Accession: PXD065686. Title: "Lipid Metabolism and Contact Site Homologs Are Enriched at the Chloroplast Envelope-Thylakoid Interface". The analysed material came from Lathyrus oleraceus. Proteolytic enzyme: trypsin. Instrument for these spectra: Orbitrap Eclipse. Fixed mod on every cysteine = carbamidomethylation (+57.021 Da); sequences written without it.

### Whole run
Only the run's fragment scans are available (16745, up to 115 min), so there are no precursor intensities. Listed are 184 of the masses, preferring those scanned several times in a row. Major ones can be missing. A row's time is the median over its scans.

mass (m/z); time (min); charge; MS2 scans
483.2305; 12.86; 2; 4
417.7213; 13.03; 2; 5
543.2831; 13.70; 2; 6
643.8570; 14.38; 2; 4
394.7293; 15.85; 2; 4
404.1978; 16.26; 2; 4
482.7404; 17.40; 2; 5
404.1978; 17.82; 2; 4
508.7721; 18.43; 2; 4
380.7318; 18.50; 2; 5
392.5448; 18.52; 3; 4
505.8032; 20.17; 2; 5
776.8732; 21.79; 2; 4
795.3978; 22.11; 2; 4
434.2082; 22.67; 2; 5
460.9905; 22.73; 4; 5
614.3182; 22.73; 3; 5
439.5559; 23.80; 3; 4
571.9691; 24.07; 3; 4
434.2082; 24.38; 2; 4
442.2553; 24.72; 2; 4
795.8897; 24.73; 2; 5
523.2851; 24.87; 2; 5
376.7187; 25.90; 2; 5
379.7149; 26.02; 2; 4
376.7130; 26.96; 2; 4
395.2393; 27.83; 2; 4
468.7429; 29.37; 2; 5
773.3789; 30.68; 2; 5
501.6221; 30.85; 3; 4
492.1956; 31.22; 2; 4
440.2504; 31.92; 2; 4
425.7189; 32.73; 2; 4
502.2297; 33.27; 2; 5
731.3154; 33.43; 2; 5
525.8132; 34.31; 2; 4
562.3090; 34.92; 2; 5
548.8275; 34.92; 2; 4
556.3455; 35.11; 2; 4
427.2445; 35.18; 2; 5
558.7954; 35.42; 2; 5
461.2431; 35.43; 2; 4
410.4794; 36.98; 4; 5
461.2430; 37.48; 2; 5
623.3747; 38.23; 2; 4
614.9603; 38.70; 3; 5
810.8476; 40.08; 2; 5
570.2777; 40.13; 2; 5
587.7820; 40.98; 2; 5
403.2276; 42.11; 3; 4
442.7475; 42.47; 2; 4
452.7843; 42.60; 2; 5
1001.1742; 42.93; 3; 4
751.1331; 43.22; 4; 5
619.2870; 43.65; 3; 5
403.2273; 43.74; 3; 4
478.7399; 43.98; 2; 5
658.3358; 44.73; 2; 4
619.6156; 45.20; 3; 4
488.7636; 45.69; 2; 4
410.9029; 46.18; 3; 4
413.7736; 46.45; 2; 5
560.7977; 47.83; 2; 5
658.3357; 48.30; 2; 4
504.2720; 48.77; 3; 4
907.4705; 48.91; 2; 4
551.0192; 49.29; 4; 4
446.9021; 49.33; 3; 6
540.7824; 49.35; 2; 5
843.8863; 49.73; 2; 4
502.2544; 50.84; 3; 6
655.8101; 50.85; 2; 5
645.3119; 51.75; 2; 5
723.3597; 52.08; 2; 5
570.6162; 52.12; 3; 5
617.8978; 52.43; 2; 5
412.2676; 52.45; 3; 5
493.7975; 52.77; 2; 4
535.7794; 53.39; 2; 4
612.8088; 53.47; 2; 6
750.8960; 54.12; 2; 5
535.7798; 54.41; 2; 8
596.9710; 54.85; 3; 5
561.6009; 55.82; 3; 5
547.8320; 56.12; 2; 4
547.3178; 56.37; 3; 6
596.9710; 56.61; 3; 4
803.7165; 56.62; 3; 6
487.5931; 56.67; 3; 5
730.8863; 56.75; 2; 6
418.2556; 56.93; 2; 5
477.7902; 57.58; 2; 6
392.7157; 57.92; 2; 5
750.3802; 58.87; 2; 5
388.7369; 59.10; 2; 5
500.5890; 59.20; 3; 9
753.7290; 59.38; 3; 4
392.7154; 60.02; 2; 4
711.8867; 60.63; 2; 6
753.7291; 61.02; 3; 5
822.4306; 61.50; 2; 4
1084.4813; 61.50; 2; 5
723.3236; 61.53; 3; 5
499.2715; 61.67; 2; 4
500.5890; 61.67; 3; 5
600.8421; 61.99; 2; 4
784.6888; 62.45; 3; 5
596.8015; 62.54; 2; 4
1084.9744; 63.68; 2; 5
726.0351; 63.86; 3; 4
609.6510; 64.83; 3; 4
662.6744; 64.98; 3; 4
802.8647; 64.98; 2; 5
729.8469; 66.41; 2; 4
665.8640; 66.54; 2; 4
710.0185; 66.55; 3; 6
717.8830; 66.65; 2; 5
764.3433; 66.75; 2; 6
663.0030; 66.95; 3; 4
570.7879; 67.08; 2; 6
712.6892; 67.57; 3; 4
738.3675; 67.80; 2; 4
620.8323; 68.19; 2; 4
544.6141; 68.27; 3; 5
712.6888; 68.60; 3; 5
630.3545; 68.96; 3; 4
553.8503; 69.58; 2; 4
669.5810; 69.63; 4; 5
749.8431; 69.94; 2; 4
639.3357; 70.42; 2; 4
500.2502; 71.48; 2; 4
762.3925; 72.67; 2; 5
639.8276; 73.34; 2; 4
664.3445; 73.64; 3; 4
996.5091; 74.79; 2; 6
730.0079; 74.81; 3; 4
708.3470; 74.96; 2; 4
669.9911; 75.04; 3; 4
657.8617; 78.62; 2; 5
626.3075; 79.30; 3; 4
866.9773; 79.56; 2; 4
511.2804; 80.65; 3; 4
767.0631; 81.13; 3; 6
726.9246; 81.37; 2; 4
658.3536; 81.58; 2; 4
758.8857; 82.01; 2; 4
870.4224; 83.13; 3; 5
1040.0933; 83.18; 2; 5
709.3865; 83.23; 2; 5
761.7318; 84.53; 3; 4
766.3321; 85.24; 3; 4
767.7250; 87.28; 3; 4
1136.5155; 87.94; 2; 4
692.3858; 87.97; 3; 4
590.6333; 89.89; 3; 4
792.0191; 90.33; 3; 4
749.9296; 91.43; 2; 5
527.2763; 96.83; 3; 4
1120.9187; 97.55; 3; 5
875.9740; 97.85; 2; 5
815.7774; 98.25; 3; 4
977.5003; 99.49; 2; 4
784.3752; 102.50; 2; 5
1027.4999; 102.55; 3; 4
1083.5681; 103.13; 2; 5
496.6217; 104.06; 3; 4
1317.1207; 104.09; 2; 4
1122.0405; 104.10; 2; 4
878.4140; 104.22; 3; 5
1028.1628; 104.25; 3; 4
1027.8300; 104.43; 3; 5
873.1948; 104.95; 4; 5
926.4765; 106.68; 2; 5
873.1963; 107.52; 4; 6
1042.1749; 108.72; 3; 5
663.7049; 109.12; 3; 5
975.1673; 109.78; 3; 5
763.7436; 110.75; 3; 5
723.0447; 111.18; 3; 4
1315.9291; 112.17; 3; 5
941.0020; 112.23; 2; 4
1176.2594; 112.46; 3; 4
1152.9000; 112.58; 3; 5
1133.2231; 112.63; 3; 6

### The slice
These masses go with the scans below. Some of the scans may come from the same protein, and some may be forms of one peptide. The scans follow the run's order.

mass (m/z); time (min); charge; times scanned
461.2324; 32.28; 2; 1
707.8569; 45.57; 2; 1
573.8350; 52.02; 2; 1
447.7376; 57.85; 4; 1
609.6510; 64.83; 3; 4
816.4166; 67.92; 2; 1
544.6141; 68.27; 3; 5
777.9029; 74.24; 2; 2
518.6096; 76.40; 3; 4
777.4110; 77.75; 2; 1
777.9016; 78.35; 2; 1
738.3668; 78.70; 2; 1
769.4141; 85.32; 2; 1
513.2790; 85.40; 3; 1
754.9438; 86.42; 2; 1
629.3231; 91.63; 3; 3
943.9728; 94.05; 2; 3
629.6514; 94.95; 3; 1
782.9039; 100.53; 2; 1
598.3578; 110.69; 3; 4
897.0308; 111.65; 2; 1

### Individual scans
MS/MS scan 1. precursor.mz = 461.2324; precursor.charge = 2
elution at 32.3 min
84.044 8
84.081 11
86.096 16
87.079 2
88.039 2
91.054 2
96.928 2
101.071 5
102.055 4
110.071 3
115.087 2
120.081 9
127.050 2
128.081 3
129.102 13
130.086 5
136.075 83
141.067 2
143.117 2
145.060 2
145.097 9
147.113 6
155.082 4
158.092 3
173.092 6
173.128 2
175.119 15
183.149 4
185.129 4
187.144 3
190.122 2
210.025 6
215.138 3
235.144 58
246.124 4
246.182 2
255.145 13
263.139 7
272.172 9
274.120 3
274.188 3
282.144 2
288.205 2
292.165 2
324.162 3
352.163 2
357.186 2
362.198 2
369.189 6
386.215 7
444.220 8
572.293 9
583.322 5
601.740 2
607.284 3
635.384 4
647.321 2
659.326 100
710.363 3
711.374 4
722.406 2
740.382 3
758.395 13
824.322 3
Peptide call: YVSWNPR 0.99
Peak labels: 175.119 (y1), 272.172 (y2), 386.215 (y3), 572.293 (y4), 659.326 (y5), 758.395 (y6), 263.139 (b2), 158.092 (y1-NH3), 255.145 (y2-NH3), 369.189 (y3-NH3), 740.382 (y6-H2O), 235.144 (a2), 246.124 (internal SW-CO), 274.120 (internal SW), 136.075 (imm Y)

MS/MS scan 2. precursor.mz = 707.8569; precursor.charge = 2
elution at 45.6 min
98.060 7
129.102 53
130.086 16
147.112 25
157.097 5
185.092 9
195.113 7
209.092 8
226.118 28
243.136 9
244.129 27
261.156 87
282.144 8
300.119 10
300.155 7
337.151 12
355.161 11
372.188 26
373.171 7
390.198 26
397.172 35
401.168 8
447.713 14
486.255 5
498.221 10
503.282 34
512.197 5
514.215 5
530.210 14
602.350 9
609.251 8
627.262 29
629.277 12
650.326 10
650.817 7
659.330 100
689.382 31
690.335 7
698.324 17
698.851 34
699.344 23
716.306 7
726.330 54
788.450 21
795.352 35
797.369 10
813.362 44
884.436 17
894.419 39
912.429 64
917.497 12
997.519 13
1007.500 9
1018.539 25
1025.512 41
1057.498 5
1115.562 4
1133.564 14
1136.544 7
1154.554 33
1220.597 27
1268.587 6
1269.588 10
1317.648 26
Peptide call: PPSDTEVSVLENK 0.99
Peak labels: 147.112 (y1), 261.156 (y2), 390.198 (y3), 503.282 (y4), 602.350 (y5), 689.382 (y6), 788.450 (y7), 917.497 (y8), 1018.539 (y9), 1133.564 (y10), 1220.597 (y11), 1317.648 (y12), 659.330 (y12++), 195.113 (b2), 282.144 (b3), 397.172 (b4), 498.221 (b5), 627.262 (b6), 726.330 (b7), 813.362 (b8), 912.429 (b9), 1025.512 (b10), 1154.554 (b11), 129.102 (y1-H2O), 130.086 (y1-NH3), 244.129 (y2-NH3), 372.188 (y3-H2O), 373.171 (y3-NH3), 486.255 (y4-NH3), 1115.562 (y10-H2O), 650.326 (y12-H2O++), 650.817 (y12-NH3++), 609.251 (b6-H2O), 795.352 (b8-H2O), 894.419 (b9-H2O), 1007.500 (b10-H2O), 1136.544 (b11-H2O), 884.436 (a9), 997.519 (a10), 698.851 (parent-H2O++), 699.344 (parent-NH3++), 157.097 (internal PS-CO), 185.092 (internal PS), 243.136 (internal LE), 300.119 (internal PSD), 401.168 (internal PSDT), 530.210 (internal PSDTE), 629.277 (internal PSDTEV)

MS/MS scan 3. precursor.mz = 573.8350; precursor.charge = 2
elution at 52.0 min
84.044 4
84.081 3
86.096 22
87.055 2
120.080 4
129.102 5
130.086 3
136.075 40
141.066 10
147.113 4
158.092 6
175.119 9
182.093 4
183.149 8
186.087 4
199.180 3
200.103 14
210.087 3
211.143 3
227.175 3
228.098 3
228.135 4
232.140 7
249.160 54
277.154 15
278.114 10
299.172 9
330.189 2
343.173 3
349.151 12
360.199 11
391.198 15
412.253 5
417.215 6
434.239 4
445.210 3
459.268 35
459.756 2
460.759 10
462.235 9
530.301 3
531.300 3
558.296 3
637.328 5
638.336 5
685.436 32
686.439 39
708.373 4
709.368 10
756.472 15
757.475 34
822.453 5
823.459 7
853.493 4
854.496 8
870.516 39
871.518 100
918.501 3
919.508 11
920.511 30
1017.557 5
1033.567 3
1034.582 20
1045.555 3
Peptide call: IYNALIVQGR 0.99
Peak labels: 175.119 (y1), 232.140 (y2), 360.199 (y3), 459.268 (y4), 685.436 (y6), 756.472 (y7), 870.516 (y8), 277.154 (b2), 391.198 (b3), 462.235 (b4), 158.092 (y1-NH3), 343.173 (y3-NH3), 853.493 (y8-NH3), 445.210 (b4-NH3), 558.296 (b5-NH3), 249.160 (a2), 434.239 (a4), 186.087 (internal NA), 199.180 (internal LI-CO), 227.175 (internal LI), 228.135 (internal VQ), 278.114 (internal YN), 299.172 (internal NAL), 349.151 (internal YNA), 412.253 (internal NALI), 84.044 (imm Q-NH3), 86.096 (imm L/I), 87.055 (imm N), 136.075 (imm Y)

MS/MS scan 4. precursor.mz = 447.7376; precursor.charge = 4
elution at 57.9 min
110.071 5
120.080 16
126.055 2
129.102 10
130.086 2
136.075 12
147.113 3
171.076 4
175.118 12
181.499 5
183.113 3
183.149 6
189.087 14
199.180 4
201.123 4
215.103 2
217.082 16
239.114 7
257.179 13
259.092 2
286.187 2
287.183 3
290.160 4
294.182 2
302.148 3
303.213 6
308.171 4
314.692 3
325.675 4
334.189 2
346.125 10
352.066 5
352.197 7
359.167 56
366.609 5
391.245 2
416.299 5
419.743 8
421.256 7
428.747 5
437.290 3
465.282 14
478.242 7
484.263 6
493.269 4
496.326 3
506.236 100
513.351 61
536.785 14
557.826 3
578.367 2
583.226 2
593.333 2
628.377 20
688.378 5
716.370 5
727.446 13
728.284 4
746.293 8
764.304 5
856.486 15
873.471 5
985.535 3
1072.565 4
Peptide call: RSDFPLSEEVDPIKR 0.99
Peak labels: 175.118 (y1), 303.213 (y2), 416.299 (y3), 513.351 (y4), 257.179 (y4++), 628.377 (y5), 314.692 (y5++), 727.446 (y6), 856.486 (y7), 428.747 (y7++), 985.535 (y8), 493.269 (y8++), 1072.565 (y9), 536.785 (y9++), 593.333 (y10++), 359.167 (b3), 506.236 (b4), 302.148 (b5++), 716.370 (b6), 286.187 (y2-NH3), 496.326 (y4-NH3), 419.743 (y7-H2O++), 484.263 (y8-H2O++), 478.242 (a4), 688.378 (a6), 183.113 (internal LS-H2O), 189.087 (internal SE-CO), 201.123 (internal LS), 215.103 (internal VD), 217.082 (internal SE), 259.092 (internal EE), 346.125 (internal SEE), 120.080 (imm F)

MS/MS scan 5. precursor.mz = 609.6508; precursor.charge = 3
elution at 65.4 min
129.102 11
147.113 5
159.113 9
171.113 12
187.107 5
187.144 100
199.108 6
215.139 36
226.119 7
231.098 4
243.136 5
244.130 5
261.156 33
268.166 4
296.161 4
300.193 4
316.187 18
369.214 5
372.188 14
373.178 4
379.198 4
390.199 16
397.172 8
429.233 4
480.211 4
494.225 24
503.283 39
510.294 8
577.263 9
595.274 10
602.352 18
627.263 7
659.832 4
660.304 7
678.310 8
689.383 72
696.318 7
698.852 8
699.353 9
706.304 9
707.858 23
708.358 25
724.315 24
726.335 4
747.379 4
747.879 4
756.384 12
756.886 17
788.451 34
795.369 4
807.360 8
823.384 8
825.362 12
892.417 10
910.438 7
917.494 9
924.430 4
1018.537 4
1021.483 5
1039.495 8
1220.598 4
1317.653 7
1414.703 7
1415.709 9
Relative to scan 2, this peptide measures about 412.23 Da heavier. The peaks in common include scan 2's y4, y5, y6, y7, y8, y9, y11 and y12. Shifted by that mass: scan 2's b6 to 1039.495 (b10 here).
Peptide call: TITPPPSDTEVSVLENK 0.99
Peak labels: 147.113 (y1), 261.156 (y2), 390.199 (y3), 503.283 (y4), 602.352 (y5), 689.383 (y6), 788.451 (y7), 917.494 (y8), 1018.537 (y9), 1220.598 (y11), 1317.653 (y12), 1414.703 (y13), 707.858 (y13++), 756.384 (y14++), 215.139 (b2), 316.187 (b3), 510.294 (b5), 1039.495 (b10), 129.102 (y1-H2O), 244.130 (y2-NH3), 372.188 (y3-H2O), 698.852 (y13-H2O++), 747.379 (y14-H2O++), 1021.483 (b10-H2O), 187.144 (a2), 159.113 (internal VS-CO), 171.113 (internal TP-CO), 187.107 (internal VS), 199.108 (internal TP), 231.098 (internal TE), 243.136 (internal LE), 296.161 (internal TPP), 300.193 (internal SVL), 379.198 (internal PPPS), 397.172 (internal PPSD), 429.233 (internal SVLE), 494.225 (internal PPPSD), 595.274 (internal PPPSDT), 627.263 (internal PPSDTE), 699.353 (y13-H2O++ 13C), 708.358 (y13++ 13C), 747.879 (y14-H2O++ 13C), 756.886 (y14++ 13C), 1415.709 (y13 13C)

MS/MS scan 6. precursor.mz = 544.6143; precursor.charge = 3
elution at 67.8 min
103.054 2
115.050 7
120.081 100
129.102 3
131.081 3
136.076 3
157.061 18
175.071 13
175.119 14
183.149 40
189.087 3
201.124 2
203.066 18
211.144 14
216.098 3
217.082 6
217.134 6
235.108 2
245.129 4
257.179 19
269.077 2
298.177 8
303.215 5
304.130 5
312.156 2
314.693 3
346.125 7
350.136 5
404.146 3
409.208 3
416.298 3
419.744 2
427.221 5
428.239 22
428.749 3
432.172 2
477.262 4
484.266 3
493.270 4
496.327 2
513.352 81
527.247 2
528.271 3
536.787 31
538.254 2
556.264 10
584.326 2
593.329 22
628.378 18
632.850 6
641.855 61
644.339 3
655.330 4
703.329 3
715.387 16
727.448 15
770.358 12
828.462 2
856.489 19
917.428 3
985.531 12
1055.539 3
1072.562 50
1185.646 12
Relative to scan 4, this peptide measures about 156.10 Da lighter. Shared peaks include that scan's y6, y7, y7++, y8, y8++, y9, y9++ and y10++. Moved by the same mass: scan 4's b3 to 203.066 (b2 here), b4 to 350.136 (b3 here).
Peptide call: SDFPLSEEVDPIKR 0.99
Peak labels: 175.119 (y1), 303.215 (y2), 416.298 (y3), 513.352 (y4), 257.179 (y4++), 628.378 (y5), 314.693 (y5++), 727.448 (y6), 856.489 (y7), 428.749 (y7++), 985.531 (y8), 493.270 (y8++), 1072.562 (y9), 536.787 (y9++), 1185.646 (y10), 593.329 (y10++), 641.855 (y11++), 428.239 (y11+++), 715.387 (y12++), 477.262 (y12+++), 203.066 (b2), 350.136 (b3), 496.327 (y4-NH3), 419.744 (y7-H2O++), 484.266 (y8-H2O++), 1055.539 (y9-NH3), 528.271 (y9-NH3++), 584.326 (y10-H2O++), 632.850 (y11-H2O++), 175.071 (a2), 183.149 (internal PL-CO), 189.087 (internal SE-CO), 201.124 (internal LS), 211.144 (internal PL), 217.082 (internal SE), 217.134 (internal FP-CO), 245.129 (internal FP), 298.177 (internal PLS), 312.156 (internal VDP), 346.125 (internal SEE), 427.221 (internal PLSE), 556.264 (internal PLSEE), 655.330 (internal PLSEEV), 120.081 (imm F)

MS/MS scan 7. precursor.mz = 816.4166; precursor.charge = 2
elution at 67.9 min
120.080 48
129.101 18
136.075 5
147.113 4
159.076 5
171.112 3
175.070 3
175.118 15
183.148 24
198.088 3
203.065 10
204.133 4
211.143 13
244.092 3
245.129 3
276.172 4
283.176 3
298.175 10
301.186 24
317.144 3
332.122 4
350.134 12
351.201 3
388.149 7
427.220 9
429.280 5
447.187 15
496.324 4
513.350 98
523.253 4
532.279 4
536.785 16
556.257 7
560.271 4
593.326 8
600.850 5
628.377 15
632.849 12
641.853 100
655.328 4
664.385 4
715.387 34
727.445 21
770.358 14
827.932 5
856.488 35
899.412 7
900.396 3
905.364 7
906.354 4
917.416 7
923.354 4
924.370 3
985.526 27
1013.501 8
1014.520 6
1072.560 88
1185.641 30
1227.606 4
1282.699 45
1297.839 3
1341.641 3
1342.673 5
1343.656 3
Same neutral mass as scan 6, in a different charge state and at about the same time. The peaks in common include that scan's y7, y8, y9, y9++, y10, y10++, y11++ and y12++.
Peptide call: SDFPLSEEVDPIKR 0.99
Peak labels: 175.118 (y1), 513.350 (y4), 628.377 (y5), 727.445 (y6), 856.488 (y7), 985.526 (y8), 1072.560 (y9), 536.785 (y9++), 1185.641 (y10), 593.326 (y10++), 1282.699 (y11), 641.853 (y11++), 715.387 (y12++), 203.065 (b2), 350.134 (b3), 447.187 (b4), 560.271 (b5), 496.324 (y4-NH3), 632.849 (y11-H2O++), 332.122 (b3-H2O), 175.070 (a2), 532.279 (a5), 183.148 (internal PL-CO), 211.143 (internal PL), 245.129 (internal FP), 298.175 (internal PLS), 427.220 (internal PLSE), 556.257 (internal PLSEE), 655.328 (internal PLSEEV), 120.080 (imm F)

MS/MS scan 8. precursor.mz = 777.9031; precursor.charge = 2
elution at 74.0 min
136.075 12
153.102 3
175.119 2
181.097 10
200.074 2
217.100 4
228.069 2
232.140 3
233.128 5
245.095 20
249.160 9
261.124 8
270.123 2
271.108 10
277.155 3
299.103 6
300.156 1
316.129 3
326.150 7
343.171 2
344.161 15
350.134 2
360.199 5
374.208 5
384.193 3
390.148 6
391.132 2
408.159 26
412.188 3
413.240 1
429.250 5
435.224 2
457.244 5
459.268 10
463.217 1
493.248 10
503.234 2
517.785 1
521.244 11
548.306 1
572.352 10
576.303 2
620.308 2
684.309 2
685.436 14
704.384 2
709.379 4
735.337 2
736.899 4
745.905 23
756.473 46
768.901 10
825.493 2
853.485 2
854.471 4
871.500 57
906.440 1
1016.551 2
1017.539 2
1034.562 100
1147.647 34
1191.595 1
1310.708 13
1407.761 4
Relative to scan 3, the neutral mass is about 408.14 Da heavier. Recurring here: scan 3's y1, y2, y3, y4, y6 and y7.
Peptide call: M[Oxidation]PYIYN[Deamidated]ALIVQGR 0.99
Peak labels: 175.119 (y1), 232.140 (y2), 360.199 (y3), 459.268 (y4), 572.352 (y5), 685.436 (y6), 756.473 (y7), 871.500 (y8), 1034.562 (y9), 517.785 (y9++), 1147.647 (y10), 1310.708 (y11), 1407.761 (y12), 704.384 (y12++), 245.095 (b2), 408.159 (b3), 521.244 (b4), 684.309 (b5), 343.171 (y3-NH3), 854.471 (y8-NH3), 1017.539 (y9-NH3), 181.097 (b2-CH4SO), 344.161 (b3-CH4SO), 390.148 (b3-H2O), 457.244 (b4-CH4SO), 503.234 (b4-H2O), 620.308 (b5-CH4SO), 735.337 (b6-CH4SO), 217.100 (a2), 493.248 (a4), 745.905 (parent-CH4SO++), 768.901 (parent-H2O++), 233.128 (internal PY-CO), 249.160 (internal YI-CO), 261.124 (internal PY), 277.155 (internal YI), 300.156 (internal N[Deamidated]AL), 350.134 (internal YN[Deamidated]A), 374.208 (internal PYI), 413.240 (internal N[Deamidated]ALI), 463.217 (internal IYN[Deamidated]A), 136.075 (imm Y)

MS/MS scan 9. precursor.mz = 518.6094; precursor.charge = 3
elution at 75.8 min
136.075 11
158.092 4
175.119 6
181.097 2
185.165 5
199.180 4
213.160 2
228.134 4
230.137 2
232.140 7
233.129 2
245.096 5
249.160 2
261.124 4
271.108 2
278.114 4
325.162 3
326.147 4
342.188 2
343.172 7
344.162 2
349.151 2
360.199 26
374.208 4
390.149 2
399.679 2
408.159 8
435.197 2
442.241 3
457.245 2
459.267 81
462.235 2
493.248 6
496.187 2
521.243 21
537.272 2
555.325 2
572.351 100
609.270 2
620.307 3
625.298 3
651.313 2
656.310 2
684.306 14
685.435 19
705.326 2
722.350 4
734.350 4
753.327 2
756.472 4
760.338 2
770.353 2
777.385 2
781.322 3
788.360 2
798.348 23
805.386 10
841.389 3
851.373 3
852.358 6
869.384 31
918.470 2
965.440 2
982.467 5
Against scan 8, the neutral mass is about 0.99 Da lighter. Shared peaks include scan 8's b5, y1, y2, y3, y4, y5, y6 and y7.
Peptide call: M[Oxidation]PYIYNALIVQGR 0.98
Peak labels: 175.119 (y1), 232.140 (y2), 360.199 (y3), 459.267 (y4), 230.137 (y4++), 572.351 (y5), 685.435 (y6), 756.472 (y7), 245.096 (b2), 408.159 (b3), 521.243 (b4), 684.306 (b5), 798.348 (b6), 869.384 (b7), 982.467 (b8), 158.092 (y1-NH3), 342.188 (y3-H2O), 343.172 (y3-NH3), 442.241 (y4-NH3), 555.325 (y5-NH3), 181.097 (b2-CH4SO), 344.162 (b3-CH4SO), 390.149 (b3-H2O), 457.245 (b4-CH4SO), 620.307 (b5-CH4SO), 734.350 (b6-CH4SO), 781.322 (b6-NH3), 805.386 (b7-CH4SO), 851.373 (b7-H2O), 852.358 (b7-NH3), 918.470 (b8-CH4SO), 965.440 (b8-NH3), 493.248 (a4), 656.310 (a5), 770.353 (a6), 841.389 (a7), 185.165 (internal IV-CO), 213.160 (internal IV), 228.134 (internal VQ), 233.129 (internal PY-CO), 261.124 (internal PY), 278.114 (internal YN), 349.151 (internal YNA), 374.208 (internal PYI), 462.235 (internal IYNA), 537.272 (internal PYIY), 651.313 (internal PYIYN), 722.350 (internal PYIYNA), 136.075 (imm Y)

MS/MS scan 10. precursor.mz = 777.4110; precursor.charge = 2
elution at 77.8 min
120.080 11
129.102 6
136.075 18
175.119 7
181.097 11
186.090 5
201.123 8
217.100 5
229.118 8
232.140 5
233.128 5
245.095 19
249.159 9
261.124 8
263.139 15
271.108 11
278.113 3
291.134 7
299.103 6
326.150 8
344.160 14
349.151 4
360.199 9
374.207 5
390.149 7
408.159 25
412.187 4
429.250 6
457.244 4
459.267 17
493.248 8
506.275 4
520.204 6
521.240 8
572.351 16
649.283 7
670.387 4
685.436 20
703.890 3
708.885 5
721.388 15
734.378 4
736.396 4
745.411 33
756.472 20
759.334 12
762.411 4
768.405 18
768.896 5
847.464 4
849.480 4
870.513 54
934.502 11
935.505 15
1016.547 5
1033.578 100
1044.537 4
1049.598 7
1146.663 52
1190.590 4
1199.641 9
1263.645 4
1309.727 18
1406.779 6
The same neutral mass as scan 9, at another charge, but 2 min later. The peaks in common include scan 9's b4, y1, y2, y3, y4, y5, y6 and y7.
Peptide call: M[Oxidation]PYIYNALIVQGR 0.99
Peak labels: 175.119 (y1), 232.140 (y2), 360.199 (y3), 459.267 (y4), 572.351 (y5), 685.436 (y6), 756.472 (y7), 870.513 (y8), 1033.578 (y9), 1146.663 (y10), 1309.727 (y11), 1406.779 (y12), 703.890 (y12++), 245.095 (b2), 408.159 (b3), 521.240 (b4), 1016.547 (y9-NH3), 181.097 (b2-CH4SO), 344.160 (b3-CH4SO), 390.149 (b3-H2O), 457.244 (b4-CH4SO), 217.100 (a2), 493.248 (a4), 745.411 (parent-CH4SO++), 768.405 (parent-H2O++), 768.896 (parent-NH3++), 233.128 (internal PY-CO), 261.124 (internal PY), 278.113 (internal YN), 349.151 (internal YNA), 374.207 (internal PYI), 136.075 (imm Y)

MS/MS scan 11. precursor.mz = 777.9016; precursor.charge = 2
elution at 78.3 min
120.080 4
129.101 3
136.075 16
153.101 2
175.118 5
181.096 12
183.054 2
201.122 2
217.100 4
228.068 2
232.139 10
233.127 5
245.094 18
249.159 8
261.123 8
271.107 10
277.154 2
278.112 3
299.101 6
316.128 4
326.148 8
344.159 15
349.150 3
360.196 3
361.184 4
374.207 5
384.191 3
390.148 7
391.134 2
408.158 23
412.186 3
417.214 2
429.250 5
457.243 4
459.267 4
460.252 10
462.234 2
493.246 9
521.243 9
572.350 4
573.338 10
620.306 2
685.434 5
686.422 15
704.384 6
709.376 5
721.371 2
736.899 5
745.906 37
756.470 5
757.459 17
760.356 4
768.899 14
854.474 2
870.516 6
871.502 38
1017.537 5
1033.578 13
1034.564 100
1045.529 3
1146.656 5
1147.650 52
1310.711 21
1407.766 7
The same precursor as scan 8, but 4 min later. A modification may sit on another residue here, which would move the fragments between the two sites. Recurring here: scan 8's y1, y2, y8, y9, y10, y11, y12 and y12++.
Peptide call: M[Oxidation]PYIYNALIVQ[Deamidated]GR 0.95
Peak labels: 175.118 (y1), 232.139 (y2), 361.184 (y3), 460.252 (y4), 573.338 (y5), 686.422 (y6), 757.459 (y7), 871.502 (y8), 1034.564 (y9), 1147.650 (y10), 1310.711 (y11), 1407.766 (y12), 704.384 (y12++), 245.094 (b2), 408.158 (b3), 521.243 (b4), 344.159 (y3-NH3), 854.474 (y8-NH3), 1017.537 (y9-NH3), 181.096 (b2-CH4SO), 390.148 (b3-H2O), 457.243 (b4-CH4SO), 620.306 (b5-CH4SO), 217.100 (a2), 493.246 (a4), 745.906 (parent-CH4SO++), 768.899 (parent-H2O++), 233.127 (internal PY-CO), 249.159 (internal YI-CO), 261.123 (internal PY), 277.154 (internal YI), 278.112 (internal YN), 349.150 (internal YNA), 374.207 (internal PYI), 462.234 (internal IYNA), 136.075 (imm Y)

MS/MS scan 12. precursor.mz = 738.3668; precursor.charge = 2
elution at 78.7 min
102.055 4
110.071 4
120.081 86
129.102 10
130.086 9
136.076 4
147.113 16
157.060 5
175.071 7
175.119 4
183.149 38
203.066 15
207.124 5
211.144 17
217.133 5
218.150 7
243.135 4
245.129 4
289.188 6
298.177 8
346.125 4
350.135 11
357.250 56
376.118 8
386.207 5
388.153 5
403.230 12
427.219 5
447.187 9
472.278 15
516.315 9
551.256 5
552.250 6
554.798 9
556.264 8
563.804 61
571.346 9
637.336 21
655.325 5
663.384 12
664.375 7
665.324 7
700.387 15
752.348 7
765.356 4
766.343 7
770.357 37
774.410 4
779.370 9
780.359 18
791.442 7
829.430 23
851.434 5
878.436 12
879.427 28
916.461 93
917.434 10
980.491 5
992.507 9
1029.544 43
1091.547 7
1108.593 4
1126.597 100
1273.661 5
Compared with scan 7, this peptide measures about 156.10 Da lighter. Recurring here: scan 7's b2, b3 and b4. Shifted by that mass: that scan's y4 to 357.250 (y3 here), y5 to 472.278 (y4 here), y6 to 571.346 (y5 here), y7 to 700.387 (y6 here), y8 to 829.430 (y7 here).
Peptide call: SDFPLSEEVDPIK 0.99
Peak labels: 147.113 (y1), 357.250 (y3), 472.278 (y4), 571.346 (y5), 700.387 (y6), 829.430 (y7), 916.461 (y8), 1029.544 (y9), 1126.597 (y10), 563.804 (y10++), 1273.661 (y11), 637.336 (y11++), 203.066 (b2), 350.135 (b3), 447.187 (b4), 129.102 (y1-H2O), 130.086 (y1-NH3), 1108.593 (y10-H2O), 554.798 (y10-H2O++), 175.071 (a2), 183.149 (internal PL-CO), 211.144 (internal PL), 217.133 (internal FP-CO), 245.129 (internal FP), 298.177 (internal PLS), 346.125 (internal SEE), 427.219 (internal PLSE), 556.264 (internal PLSEE), 102.055 (imm E), 120.081 (imm F)
Probable co-eluting peptide: LGEHNIDVLEGNEQFINAAK [z=3] - 218.150 (y2), 289.188 (y3), 403.230 (y4), 516.315 (y5), 551.256 (b5), 663.384 (y6), 779.370 (b7), 791.442 (y7), 878.436 (b8), 1091.547 (y10)

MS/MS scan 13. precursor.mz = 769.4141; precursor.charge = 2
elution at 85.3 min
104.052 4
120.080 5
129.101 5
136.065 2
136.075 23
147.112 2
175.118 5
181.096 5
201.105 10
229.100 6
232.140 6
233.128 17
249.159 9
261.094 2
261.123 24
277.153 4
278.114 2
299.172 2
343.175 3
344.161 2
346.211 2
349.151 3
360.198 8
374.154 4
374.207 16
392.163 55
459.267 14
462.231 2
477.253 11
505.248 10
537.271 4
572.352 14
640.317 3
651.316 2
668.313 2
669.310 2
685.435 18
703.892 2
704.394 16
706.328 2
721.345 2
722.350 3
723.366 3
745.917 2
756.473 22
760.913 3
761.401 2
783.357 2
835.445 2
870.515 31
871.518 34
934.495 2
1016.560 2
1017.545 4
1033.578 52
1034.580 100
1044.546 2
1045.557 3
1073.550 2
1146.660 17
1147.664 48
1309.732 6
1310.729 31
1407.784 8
Compared with scan 9, this peptide measures about 15.99 Da lighter. Shared peaks include scan 9's y1, y2, y3, y4, y5, y6 and y7. Moved by the same mass: that scan's b2 to 229.100, b3 to 392.163, b4 to 505.248, b5 to 668.313.
Peptide call: MPYIYNALIVQGR 0.99
Peak labels: 175.118 (y1), 232.140 (y2), 360.198 (y3), 459.267 (y4), 572.352 (y5), 685.435 (y6), 756.473 (y7), 870.515 (y8), 1033.578 (y9), 1146.660 (y10), 1309.732 (y11), 703.892 (y12++), 229.100 (b2), 392.163 (b3), 505.248 (b4), 668.313 (b5), 343.175 (y3-NH3), 1016.560 (y9-NH3), 374.154 (b3-H2O), 201.105 (a2), 477.253 (a4), 640.317 (a5), 233.128 (internal PY-CO), 249.159 (internal YI-CO), 261.123 (internal PY), 277.153 (internal YI), 278.114 (internal YN), 299.172 (internal NAL), 349.151 (internal YNA), 374.207 (internal PYI), 462.231 (internal IYNA), 537.271 (internal PYIY), 651.316 (internal PYIYN), 722.350 (internal PYIYNA), 104.052 (imm M), 136.075 (imm Y), 871.518 (y8 13C)

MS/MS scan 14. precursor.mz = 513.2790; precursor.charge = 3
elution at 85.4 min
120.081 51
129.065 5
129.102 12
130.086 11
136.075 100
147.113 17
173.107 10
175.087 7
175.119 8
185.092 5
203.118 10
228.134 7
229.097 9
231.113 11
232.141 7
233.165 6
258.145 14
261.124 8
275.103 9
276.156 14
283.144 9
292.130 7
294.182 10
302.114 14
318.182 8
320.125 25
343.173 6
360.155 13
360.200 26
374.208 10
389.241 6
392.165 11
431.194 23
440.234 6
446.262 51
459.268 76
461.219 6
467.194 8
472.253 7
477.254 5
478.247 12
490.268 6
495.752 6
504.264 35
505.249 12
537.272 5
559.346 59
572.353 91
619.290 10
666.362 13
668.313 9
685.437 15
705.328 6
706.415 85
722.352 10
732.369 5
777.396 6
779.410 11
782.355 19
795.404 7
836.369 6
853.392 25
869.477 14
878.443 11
Same neutral mass as scan 13, at another charge and at about the same time. Recurring here: scan 13's b4, b5, y1, y2, y3, y4, y5 and y6.
Peptide call: MPYIYNALIVQGR 0.99
Peak labels: 175.119 (y1), 232.141 (y2), 360.200 (y3), 459.268 (y4), 572.353 (y5), 685.437 (y6), 392.165 (b3), 505.249 (b4), 668.313 (b5), 782.355 (b6), 853.392 (b7), 343.173 (y3-NH3), 836.369 (b7-NH3), 477.254 (a4), 374.208 (internal PYI), 537.272 (internal PYIY), 722.352 (internal PYIYNA), 136.075 (imm Y)

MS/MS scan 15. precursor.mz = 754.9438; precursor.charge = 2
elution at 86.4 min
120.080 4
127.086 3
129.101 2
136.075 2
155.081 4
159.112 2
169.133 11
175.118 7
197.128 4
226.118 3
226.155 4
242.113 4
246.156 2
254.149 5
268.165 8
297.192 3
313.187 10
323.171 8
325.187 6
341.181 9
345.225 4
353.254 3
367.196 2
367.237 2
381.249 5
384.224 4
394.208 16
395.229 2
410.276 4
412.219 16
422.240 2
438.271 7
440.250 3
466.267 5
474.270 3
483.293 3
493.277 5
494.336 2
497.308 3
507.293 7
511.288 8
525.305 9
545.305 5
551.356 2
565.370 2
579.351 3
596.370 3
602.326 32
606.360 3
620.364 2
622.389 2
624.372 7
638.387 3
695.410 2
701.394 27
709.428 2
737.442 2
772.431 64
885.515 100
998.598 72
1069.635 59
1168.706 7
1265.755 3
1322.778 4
Peptide call: VSGPVAIIAVGAEVAR 0.99
Peak labels: 175.118 (y1), 246.156 (y2), 345.225 (y3), 474.270 (y4), 545.305 (y5), 602.326 (y6), 701.394 (y7), 772.431 (y8), 885.515 (y9), 998.598 (y10), 1069.635 (y11), 1168.706 (y12), 1265.755 (y13), 1322.778 (y14), 341.181 (b4), 440.250 (b5), 511.288 (b6), 624.372 (b7), 226.118 (b3-H2O), 323.171 (b4-H2O), 422.240 (b5-H2O), 493.277 (b6-H2O), 606.360 (b7-H2O), 159.112 (a2), 313.187 (a4), 483.293 (a6), 127.086 (internal GP-CO), 155.081 (internal GP), 169.133 (internal PV-CO), 197.128 (internal PV), 242.113 (internal SGP), 254.149 (internal GPV), 268.165 (internal PVA), 325.187 (internal GPVA), 381.249 (internal PVAI), 494.336 (internal PVAII), 565.370 (internal PVAIIA)

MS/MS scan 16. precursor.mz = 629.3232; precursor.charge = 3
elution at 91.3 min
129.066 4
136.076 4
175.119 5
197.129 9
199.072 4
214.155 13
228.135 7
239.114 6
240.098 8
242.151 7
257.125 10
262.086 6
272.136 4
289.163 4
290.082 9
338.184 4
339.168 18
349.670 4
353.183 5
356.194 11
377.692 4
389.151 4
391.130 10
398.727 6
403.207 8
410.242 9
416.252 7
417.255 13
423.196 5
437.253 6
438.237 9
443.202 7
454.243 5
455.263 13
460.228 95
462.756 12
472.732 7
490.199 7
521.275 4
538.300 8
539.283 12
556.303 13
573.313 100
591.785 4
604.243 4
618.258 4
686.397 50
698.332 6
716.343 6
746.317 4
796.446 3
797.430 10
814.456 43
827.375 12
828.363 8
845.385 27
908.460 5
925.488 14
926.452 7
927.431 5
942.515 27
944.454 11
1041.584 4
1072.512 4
Peptide call: QINVTCEVQQLLGNNR 0.99
Peak labels: 175.119 (y1), 289.163 (y2), 403.207 (y3), 460.228 (y4), 573.313 (y5), 686.397 (y6), 814.456 (y7), 942.515 (y8), 1041.584 (y9), 242.151 (b2), 356.194 (b3), 455.263 (b4), 716.343 (b6), 845.385 (b7), 944.454 (b8), 1072.512 (b9), 272.136 (y2-NH3), 443.202 (y4-NH3), 797.430 (y7-NH3), 925.488 (y8-NH3), 338.184 (b3-H2O), 339.168 (b3-NH3), 437.253 (b4-H2O), 438.237 (b4-NH3), 538.300 (b5-H2O), 539.283 (b5-NH3), 698.332 (b6-H2O), 827.375 (b7-H2O), 828.363 (b7-NH3), 926.452 (b8-H2O), 927.431 (b8-NH3), 214.155 (a2), 228.135 (internal IN), 257.125 (internal QQ), 262.086 (internal TC), 290.082 (internal CE), 389.151 (internal CEV), 391.130 (internal TCE), 490.199 (internal VTCE)

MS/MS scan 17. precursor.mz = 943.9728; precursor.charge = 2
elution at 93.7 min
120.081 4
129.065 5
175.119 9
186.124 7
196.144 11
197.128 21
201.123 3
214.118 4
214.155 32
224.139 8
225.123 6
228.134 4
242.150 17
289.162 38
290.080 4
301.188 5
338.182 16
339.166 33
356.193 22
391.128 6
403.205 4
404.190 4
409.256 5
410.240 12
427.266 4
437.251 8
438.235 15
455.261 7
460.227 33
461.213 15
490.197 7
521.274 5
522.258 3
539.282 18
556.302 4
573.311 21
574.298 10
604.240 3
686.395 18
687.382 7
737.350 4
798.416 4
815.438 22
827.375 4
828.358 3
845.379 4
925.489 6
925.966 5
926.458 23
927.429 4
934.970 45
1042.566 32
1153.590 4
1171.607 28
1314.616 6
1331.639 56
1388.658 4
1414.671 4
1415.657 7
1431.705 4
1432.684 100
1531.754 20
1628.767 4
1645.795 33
Relative to scan 16, the neutral mass is about 0.98 Da heavier. Shared peaks include that scan's b2, b3, b4, b7, y1 and y2. Shifted by that mass: that scan's y3 to 404.190, y4 to 461.213, y5 to 574.298, y6 to 687.382, y7 to 815.438.
Peptide call: QINVTCEVQQLLGN[Deamidated]NR 0.95
Peak labels: 175.119 (y1), 289.162 (y2), 404.190 (y3), 461.213 (y4), 574.298 (y5), 687.382 (y6), 815.438 (y7), 1042.566 (y9), 1171.607 (y10), 1331.639 (y11), 1432.684 (y12), 1531.754 (y13), 1645.795 (y14), 242.150 (b2), 356.193 (b3), 455.261 (b4), 845.379 (b7), 798.416 (y7-NH3), 1153.590 (y10-H2O), 1314.616 (y11-NH3), 1414.671 (y12-H2O), 1415.657 (y12-NH3), 1628.767 (y14-NH3), 224.139 (b2-H2O), 225.123 (b2-NH3), 338.182 (b3-H2O), 339.166 (b3-NH3), 437.251 (b4-H2O), 438.235 (b4-NH3), 539.282 (b5-NH3), 827.375 (b7-H2O), 828.358 (b7-NH3), 927.429 (b8-NH3), 214.155 (a2), 427.266 (a4), 934.970 (parent-H2O++), 186.124 (internal NV-CO), 201.123 (internal VT), 214.118 (internal NV), 228.134 (internal IN), 290.080 (internal CE), 391.128 (internal TCE), 490.197 (internal VTCE)

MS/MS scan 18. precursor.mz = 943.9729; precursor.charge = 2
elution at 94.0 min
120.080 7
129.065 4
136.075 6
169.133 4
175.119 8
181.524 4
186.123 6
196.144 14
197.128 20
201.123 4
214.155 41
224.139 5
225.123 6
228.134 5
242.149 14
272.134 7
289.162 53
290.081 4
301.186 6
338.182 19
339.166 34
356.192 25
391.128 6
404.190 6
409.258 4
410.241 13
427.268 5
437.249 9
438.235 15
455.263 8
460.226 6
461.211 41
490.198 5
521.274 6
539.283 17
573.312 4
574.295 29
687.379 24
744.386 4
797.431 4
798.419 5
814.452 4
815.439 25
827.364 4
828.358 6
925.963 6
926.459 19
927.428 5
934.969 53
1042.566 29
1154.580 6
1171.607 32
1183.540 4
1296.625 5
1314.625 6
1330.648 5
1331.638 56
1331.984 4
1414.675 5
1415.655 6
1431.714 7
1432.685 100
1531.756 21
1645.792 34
Same precursor as scan 17 and at about the same time. Recurring here: scan 17's y6, y7, y9, y10, y11, y12, y13 and y14.
Peptide call: QINVTCEVQQLLGN[Deamidated]NR 0.99
Peak labels: 175.119 (y1), 289.162 (y2), 404.190 (y3), 461.211 (y4), 574.295 (y5), 687.379 (y6), 815.439 (y7), 1042.566 (y9), 1171.607 (y10), 1331.638 (y11), 1432.685 (y12), 1531.756 (y13), 1645.792 (y14), 242.149 (b2), 356.192 (b3), 455.263 (b4), 272.134 (y2-NH3), 798.419 (y7-NH3), 1154.580 (y10-NH3), 1414.675 (y12-H2O), 1415.655 (y12-NH3), 224.139 (b2-H2O), 225.123 (b2-NH3), 338.182 (b3-H2O), 339.166 (b3-NH3), 437.249 (b4-H2O), 438.235 (b4-NH3), 539.283 (b5-NH3), 827.364 (b7-H2O), 828.358 (b7-NH3), 927.428 (b8-NH3), 1183.540 (b10-NH3), 1296.625 (b11-NH3), 214.155 (a2), 427.268 (a4), 934.969 (parent-H2O++), 201.123 (internal VT), 228.134 (internal IN), 290.081 (internal CE), 391.128 (internal TCE), 490.198 (internal VTCE)

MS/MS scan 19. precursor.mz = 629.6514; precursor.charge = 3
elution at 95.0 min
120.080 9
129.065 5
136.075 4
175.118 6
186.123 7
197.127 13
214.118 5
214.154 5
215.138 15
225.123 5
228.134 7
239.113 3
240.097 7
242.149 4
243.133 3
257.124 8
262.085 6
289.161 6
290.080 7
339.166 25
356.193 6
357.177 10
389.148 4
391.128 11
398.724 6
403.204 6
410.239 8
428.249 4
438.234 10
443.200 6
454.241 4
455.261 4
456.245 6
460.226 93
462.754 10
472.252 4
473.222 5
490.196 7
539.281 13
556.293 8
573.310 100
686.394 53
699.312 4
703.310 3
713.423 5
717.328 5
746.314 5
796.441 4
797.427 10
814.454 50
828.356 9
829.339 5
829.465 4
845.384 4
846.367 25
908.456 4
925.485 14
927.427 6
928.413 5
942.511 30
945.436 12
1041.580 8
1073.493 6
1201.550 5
The same neutral mass as scan 18, at another charge. A modification may sit on another residue here, which would move the fragments between the two sites. The peaks in common include that scan's b2, y1 and y2.
Peptide call: QIN[Deamidated]VTCEVQQLLGNNR 0.70 / Q[Deamidated]INVTCEVQQLLGNNR 0.20
Peak labels, taking the likeliest candidate: 175.118 (y1), 289.161 (y2), 403.204 (y3), 460.226 (y4), 573.310 (y5), 686.394 (y6), 814.454 (y7), 942.511 (y8), 1041.580 (y9), 242.149 (b2), 357.177 (b3), 456.245 (b4), 717.328 (b6), 846.367 (b7), 945.436 (b8), 1073.493 (b9), 1201.550 (b10), 443.200 (y4-NH3), 797.427 (y7-NH3), 925.485 (y8-NH3), 225.123 (b2-NH3), 339.166 (b3-H2O), 438.234 (b4-H2O), 539.281 (b5-H2O), 699.312 (b6-H2O), 828.356 (b7-H2O), 829.339 (b7-NH3), 927.427 (b8-H2O), 928.413 (b8-NH3), 214.154 (a2), 428.249 (a4), 228.134 (internal VQ), 257.124 (internal QQ), 262.085 (internal TC), 290.080 (internal CE), 356.193 (internal VQQ), 389.148 (internal CEV), 391.128 (internal TCE), 490.196 (internal VTCE)

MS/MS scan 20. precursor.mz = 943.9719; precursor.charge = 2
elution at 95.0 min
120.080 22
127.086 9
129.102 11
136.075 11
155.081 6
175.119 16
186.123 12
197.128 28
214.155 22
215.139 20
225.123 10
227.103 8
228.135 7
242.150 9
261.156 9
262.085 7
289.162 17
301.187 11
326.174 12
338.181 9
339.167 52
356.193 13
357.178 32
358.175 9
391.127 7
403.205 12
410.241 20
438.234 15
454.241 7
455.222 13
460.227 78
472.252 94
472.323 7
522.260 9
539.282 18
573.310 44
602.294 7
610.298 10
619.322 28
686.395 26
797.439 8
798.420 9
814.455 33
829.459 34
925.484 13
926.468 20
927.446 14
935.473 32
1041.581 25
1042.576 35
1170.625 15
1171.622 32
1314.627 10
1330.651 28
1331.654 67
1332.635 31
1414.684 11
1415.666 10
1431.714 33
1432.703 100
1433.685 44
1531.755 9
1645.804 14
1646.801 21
Same precursor as scan 17. A modification may sit on another residue here, which would move the fragments between the two sites. The peaks in common include scan 17's y1, y2, y9, y10, y11, y12, y13 and y14.
Peptide call: QINVTCEVQ[Deamidated]QLLGNNR 0.90
Peak labels: 175.119 (y1), 289.162 (y2), 403.205 (y3), 460.227 (y4), 573.310 (y5), 686.395 (y6), 814.455 (y7), 472.252 (y8++), 1042.576 (y9), 1171.622 (y10), 1331.654 (y11), 1432.703 (y12), 1531.755 (y13), 1645.804 (y14), 242.150 (b2), 356.193 (b3), 1314.627 (b11), 926.468 (y8-NH3), 1414.684 (y12-H2O), 1415.666 (y12-NH3), 225.123 (b2-NH3), 338.181 (b3-H2O), 339.167 (b3-NH3), 438.234 (b4-NH3), 539.282 (b5-NH3), 214.155 (a2), 935.473 (parent-NH3++), 228.135 (internal IN), 262.085 (internal TC), 357.178 (internal VQ[Deamidated]Q), 391.127 (internal TCE), 1646.801 (y14 13C)

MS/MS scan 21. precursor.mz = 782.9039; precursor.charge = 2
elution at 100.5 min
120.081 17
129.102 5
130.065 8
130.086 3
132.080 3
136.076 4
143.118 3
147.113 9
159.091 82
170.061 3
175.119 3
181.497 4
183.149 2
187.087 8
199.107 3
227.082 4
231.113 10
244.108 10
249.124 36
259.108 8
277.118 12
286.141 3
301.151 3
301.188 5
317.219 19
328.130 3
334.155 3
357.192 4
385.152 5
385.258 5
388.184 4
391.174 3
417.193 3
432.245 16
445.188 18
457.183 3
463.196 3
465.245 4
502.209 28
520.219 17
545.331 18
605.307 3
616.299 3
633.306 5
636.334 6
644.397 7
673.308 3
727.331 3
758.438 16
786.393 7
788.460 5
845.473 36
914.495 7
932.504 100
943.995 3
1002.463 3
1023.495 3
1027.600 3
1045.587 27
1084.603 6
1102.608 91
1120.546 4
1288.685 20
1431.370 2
Peptide call: EFWGLSSNVLDGLK 0.99
Peak labels: 147.113 (y1), 317.219 (y3), 432.245 (y4), 545.331 (y5), 644.397 (y6), 758.438 (y7), 845.473 (y8), 932.504 (y9), 1045.587 (y10), 1102.608 (y11), 1288.685 (y12), 277.118 (b2), 463.196 (b3), 520.219 (b4), 633.306 (b5), 129.102 (y1-H2O), 130.086 (y1-NH3), 914.495 (y9-H2O), 1084.603 (y11-H2O), 636.334 (y12-NH3++), 259.108 (b2-H2O), 445.188 (b3-H2O), 502.209 (b4-H2O), 1002.463 (b9-H2O), 249.124 (a2), 605.307 (a5), 244.108 (internal WG), 286.141 (internal LDG), 301.151 (internal SNV), 334.155 (internal FW), 357.192 (internal WGL), 388.184 (internal SSNV), 391.174 (internal FWG), 120.081 (imm F), 159.091 (imm W)

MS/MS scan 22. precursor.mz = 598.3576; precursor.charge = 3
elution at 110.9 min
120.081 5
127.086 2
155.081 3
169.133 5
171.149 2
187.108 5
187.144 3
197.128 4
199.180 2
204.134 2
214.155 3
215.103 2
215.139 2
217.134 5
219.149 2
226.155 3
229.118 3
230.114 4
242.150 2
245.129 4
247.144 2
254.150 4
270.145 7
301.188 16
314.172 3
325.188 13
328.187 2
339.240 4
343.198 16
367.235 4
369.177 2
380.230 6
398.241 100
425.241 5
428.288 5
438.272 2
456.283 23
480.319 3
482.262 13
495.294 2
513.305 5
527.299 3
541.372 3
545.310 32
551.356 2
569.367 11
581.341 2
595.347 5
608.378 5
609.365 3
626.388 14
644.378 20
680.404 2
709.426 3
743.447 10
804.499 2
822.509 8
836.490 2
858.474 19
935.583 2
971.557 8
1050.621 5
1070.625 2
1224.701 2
Peptide call: ITQIIGPVLDVVFPPGK 0.99
Peak labels: 204.134 (y2), 301.188 (y3), 398.241 (y4), 545.310 (y5), 644.378 (y6), 743.447 (y7), 858.474 (y8), 971.557 (y9), 1070.625 (y10), 1224.701 (y12), 215.139 (b2), 343.198 (b3), 456.283 (b4), 569.367 (b5), 626.388 (b6), 822.509 (b8), 1050.621 (b10), 187.108 (y2-NH3), 380.230 (y4-H2O), 527.299 (y10-NH3++), 197.128 (b2-H2O), 325.188 (b3-H2O), 438.272 (b4-H2O), 551.356 (b5-H2O), 608.378 (b6-H2O), 609.365 (b6-NH3), 804.499 (b8-H2O), 187.144 (a2), 428.288 (a4), 541.372 (a5), 127.086 (internal GP-CO), 155.081 (internal GP), 214.155 (internal QI-CO), 215.103 (internal DV), 217.134 (internal FP-CO), 219.149 (internal VF-CO), 229.118 (internal LD), 230.114 (internal TQ), 242.150 (internal QI), 245.129 (internal FP), 247.144 (internal VF), 254.150 (internal GPV), 314.172 (internal DVV), 328.187 (internal VLD), 367.235 (internal IGPV), 425.241 (internal PVLD), 120.081 (imm F)

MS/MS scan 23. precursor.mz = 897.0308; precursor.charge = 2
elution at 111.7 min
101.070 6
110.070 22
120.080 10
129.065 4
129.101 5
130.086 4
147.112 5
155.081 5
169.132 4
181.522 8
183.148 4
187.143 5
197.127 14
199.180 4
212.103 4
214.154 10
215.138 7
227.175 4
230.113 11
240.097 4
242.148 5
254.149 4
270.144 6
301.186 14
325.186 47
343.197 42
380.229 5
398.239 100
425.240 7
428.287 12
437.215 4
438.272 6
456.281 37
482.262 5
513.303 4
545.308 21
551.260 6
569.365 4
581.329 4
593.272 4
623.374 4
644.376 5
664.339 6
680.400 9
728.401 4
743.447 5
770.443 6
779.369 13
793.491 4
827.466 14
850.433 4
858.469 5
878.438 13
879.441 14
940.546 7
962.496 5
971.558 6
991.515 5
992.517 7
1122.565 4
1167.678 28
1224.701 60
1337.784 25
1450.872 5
Same neutral mass as scan 22, in a different charge state. Shared peaks include that scan's y3, y4, y5, y6, y7, y8, y9 and y12.
Peptide call: ITQIIGPVLDVVFPPGK 0.99
Peak labels: 147.112 (y1), 301.186 (y3), 398.239 (y4), 545.308 (y5), 644.376 (y6), 743.447 (y7), 858.469 (y8), 971.558 (y9), 1167.678 (y11), 1224.701 (y12), 1337.784 (y13), 1450.872 (y14), 215.138 (b2), 343.197 (b3), 456.281 (b4), 569.365 (b5), 129.101 (y1-H2O), 130.086 (y1-NH3), 380.229 (y4-H2O), 197.127 (b2-H2O), 325.186 (b3-H2O), 438.272 (b4-H2O), 187.143 (a2), 428.287 (a4), 155.081 (internal GP), 199.180 (internal II-CO), 212.103 (internal TQ-H2O), 214.154 (internal QI-CO), 227.175 (internal II), 230.113 (internal TQ), 242.148 (internal QI), 254.149 (internal GPV), 425.240 (internal PVLD), 623.374 (internal PVLDVV), 101.070 (imm Q), 120.080 (imm F)

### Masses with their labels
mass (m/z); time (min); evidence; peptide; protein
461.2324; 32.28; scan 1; YVSWNPR; Uncharacterized protein (A0A9D4XRE4)
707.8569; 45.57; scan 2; PPSDTEVSVLENK; atpB
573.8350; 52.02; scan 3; IYNALIVQGR; atpB
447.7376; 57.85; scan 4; RSDFPLSEEVDPIKR; Uncharacterized protein (A0A9D4XRE4)
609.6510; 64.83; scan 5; TITPPPSDTEVSVLENK; atpB
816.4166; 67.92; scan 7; SDFPLSEEVDPIKR; Uncharacterized protein (A0A9D4XRE4)
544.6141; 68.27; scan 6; SDFPLSEEVDPIKR; Uncharacterized protein (A0A9D4XRE4)
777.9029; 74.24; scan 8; M[Oxidation]PYIYN[Deamidated]ALIVQGR; atpB
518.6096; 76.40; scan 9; M[Oxidation]PYIYNALIVQGR; atpB
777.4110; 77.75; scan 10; M[Oxidation]PYIYNALIVQGR; atpB
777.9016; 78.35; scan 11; M[Oxidation]PYIYNALIVQ[Deamidated]GR; atpB
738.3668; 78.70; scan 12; SDFPLSEEVDPIK; Uncharacterized protein (A0A9D4XRE4)
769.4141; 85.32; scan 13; MPYIYNALIVQGR; atpB
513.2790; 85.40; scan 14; MPYIYNALIVQGR; atpB
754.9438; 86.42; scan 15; VSGPVAIIAVGAEVAR; PDZ domain-containing protein (A0A9D4VWN6)
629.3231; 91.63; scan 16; QINVTCEVQQLLGNNR; atpB
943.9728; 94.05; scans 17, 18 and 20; QINVTCEVQQLLGN[Deamidated]NR; atpB
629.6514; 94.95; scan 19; QIN[Deamidated]VTCEVQQLLGNNR (site uncertain); atpB
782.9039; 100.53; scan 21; EFWGLSSNVLDGLK; PDZ domain-containing protein (A0A9D4VWN6)
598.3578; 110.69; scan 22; ITQIIGPVLDVVFPPGK; atpB
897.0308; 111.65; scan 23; ITQIIGPVLDVVFPPGK; atpB

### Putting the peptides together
- Scans 1, 4, 6, 7 and 12: 4 peptides of Uncharacterized protein (KIW84_031725, A0A9D4XRE4). These scans cover residues 84-105 of its 142 residues.
- Scans 2, 3, 5, 8, 9, 10, 11, 13, 14, 16, 17, 18, 19, 20, 22 and 23: 6 peptides of ATP synthase subunit beta, chloroplastic (atpB, P05037). These scans cover residues 2-18, 23-52 and 58-73 of its 491 residues.
- Scans 15 and 21: 2 peptides of PDZ domain-containing protein (KIW84_075429, A0A9D4VWN6). These scans cover residues 322-335 and 348-363 of its 448 residues.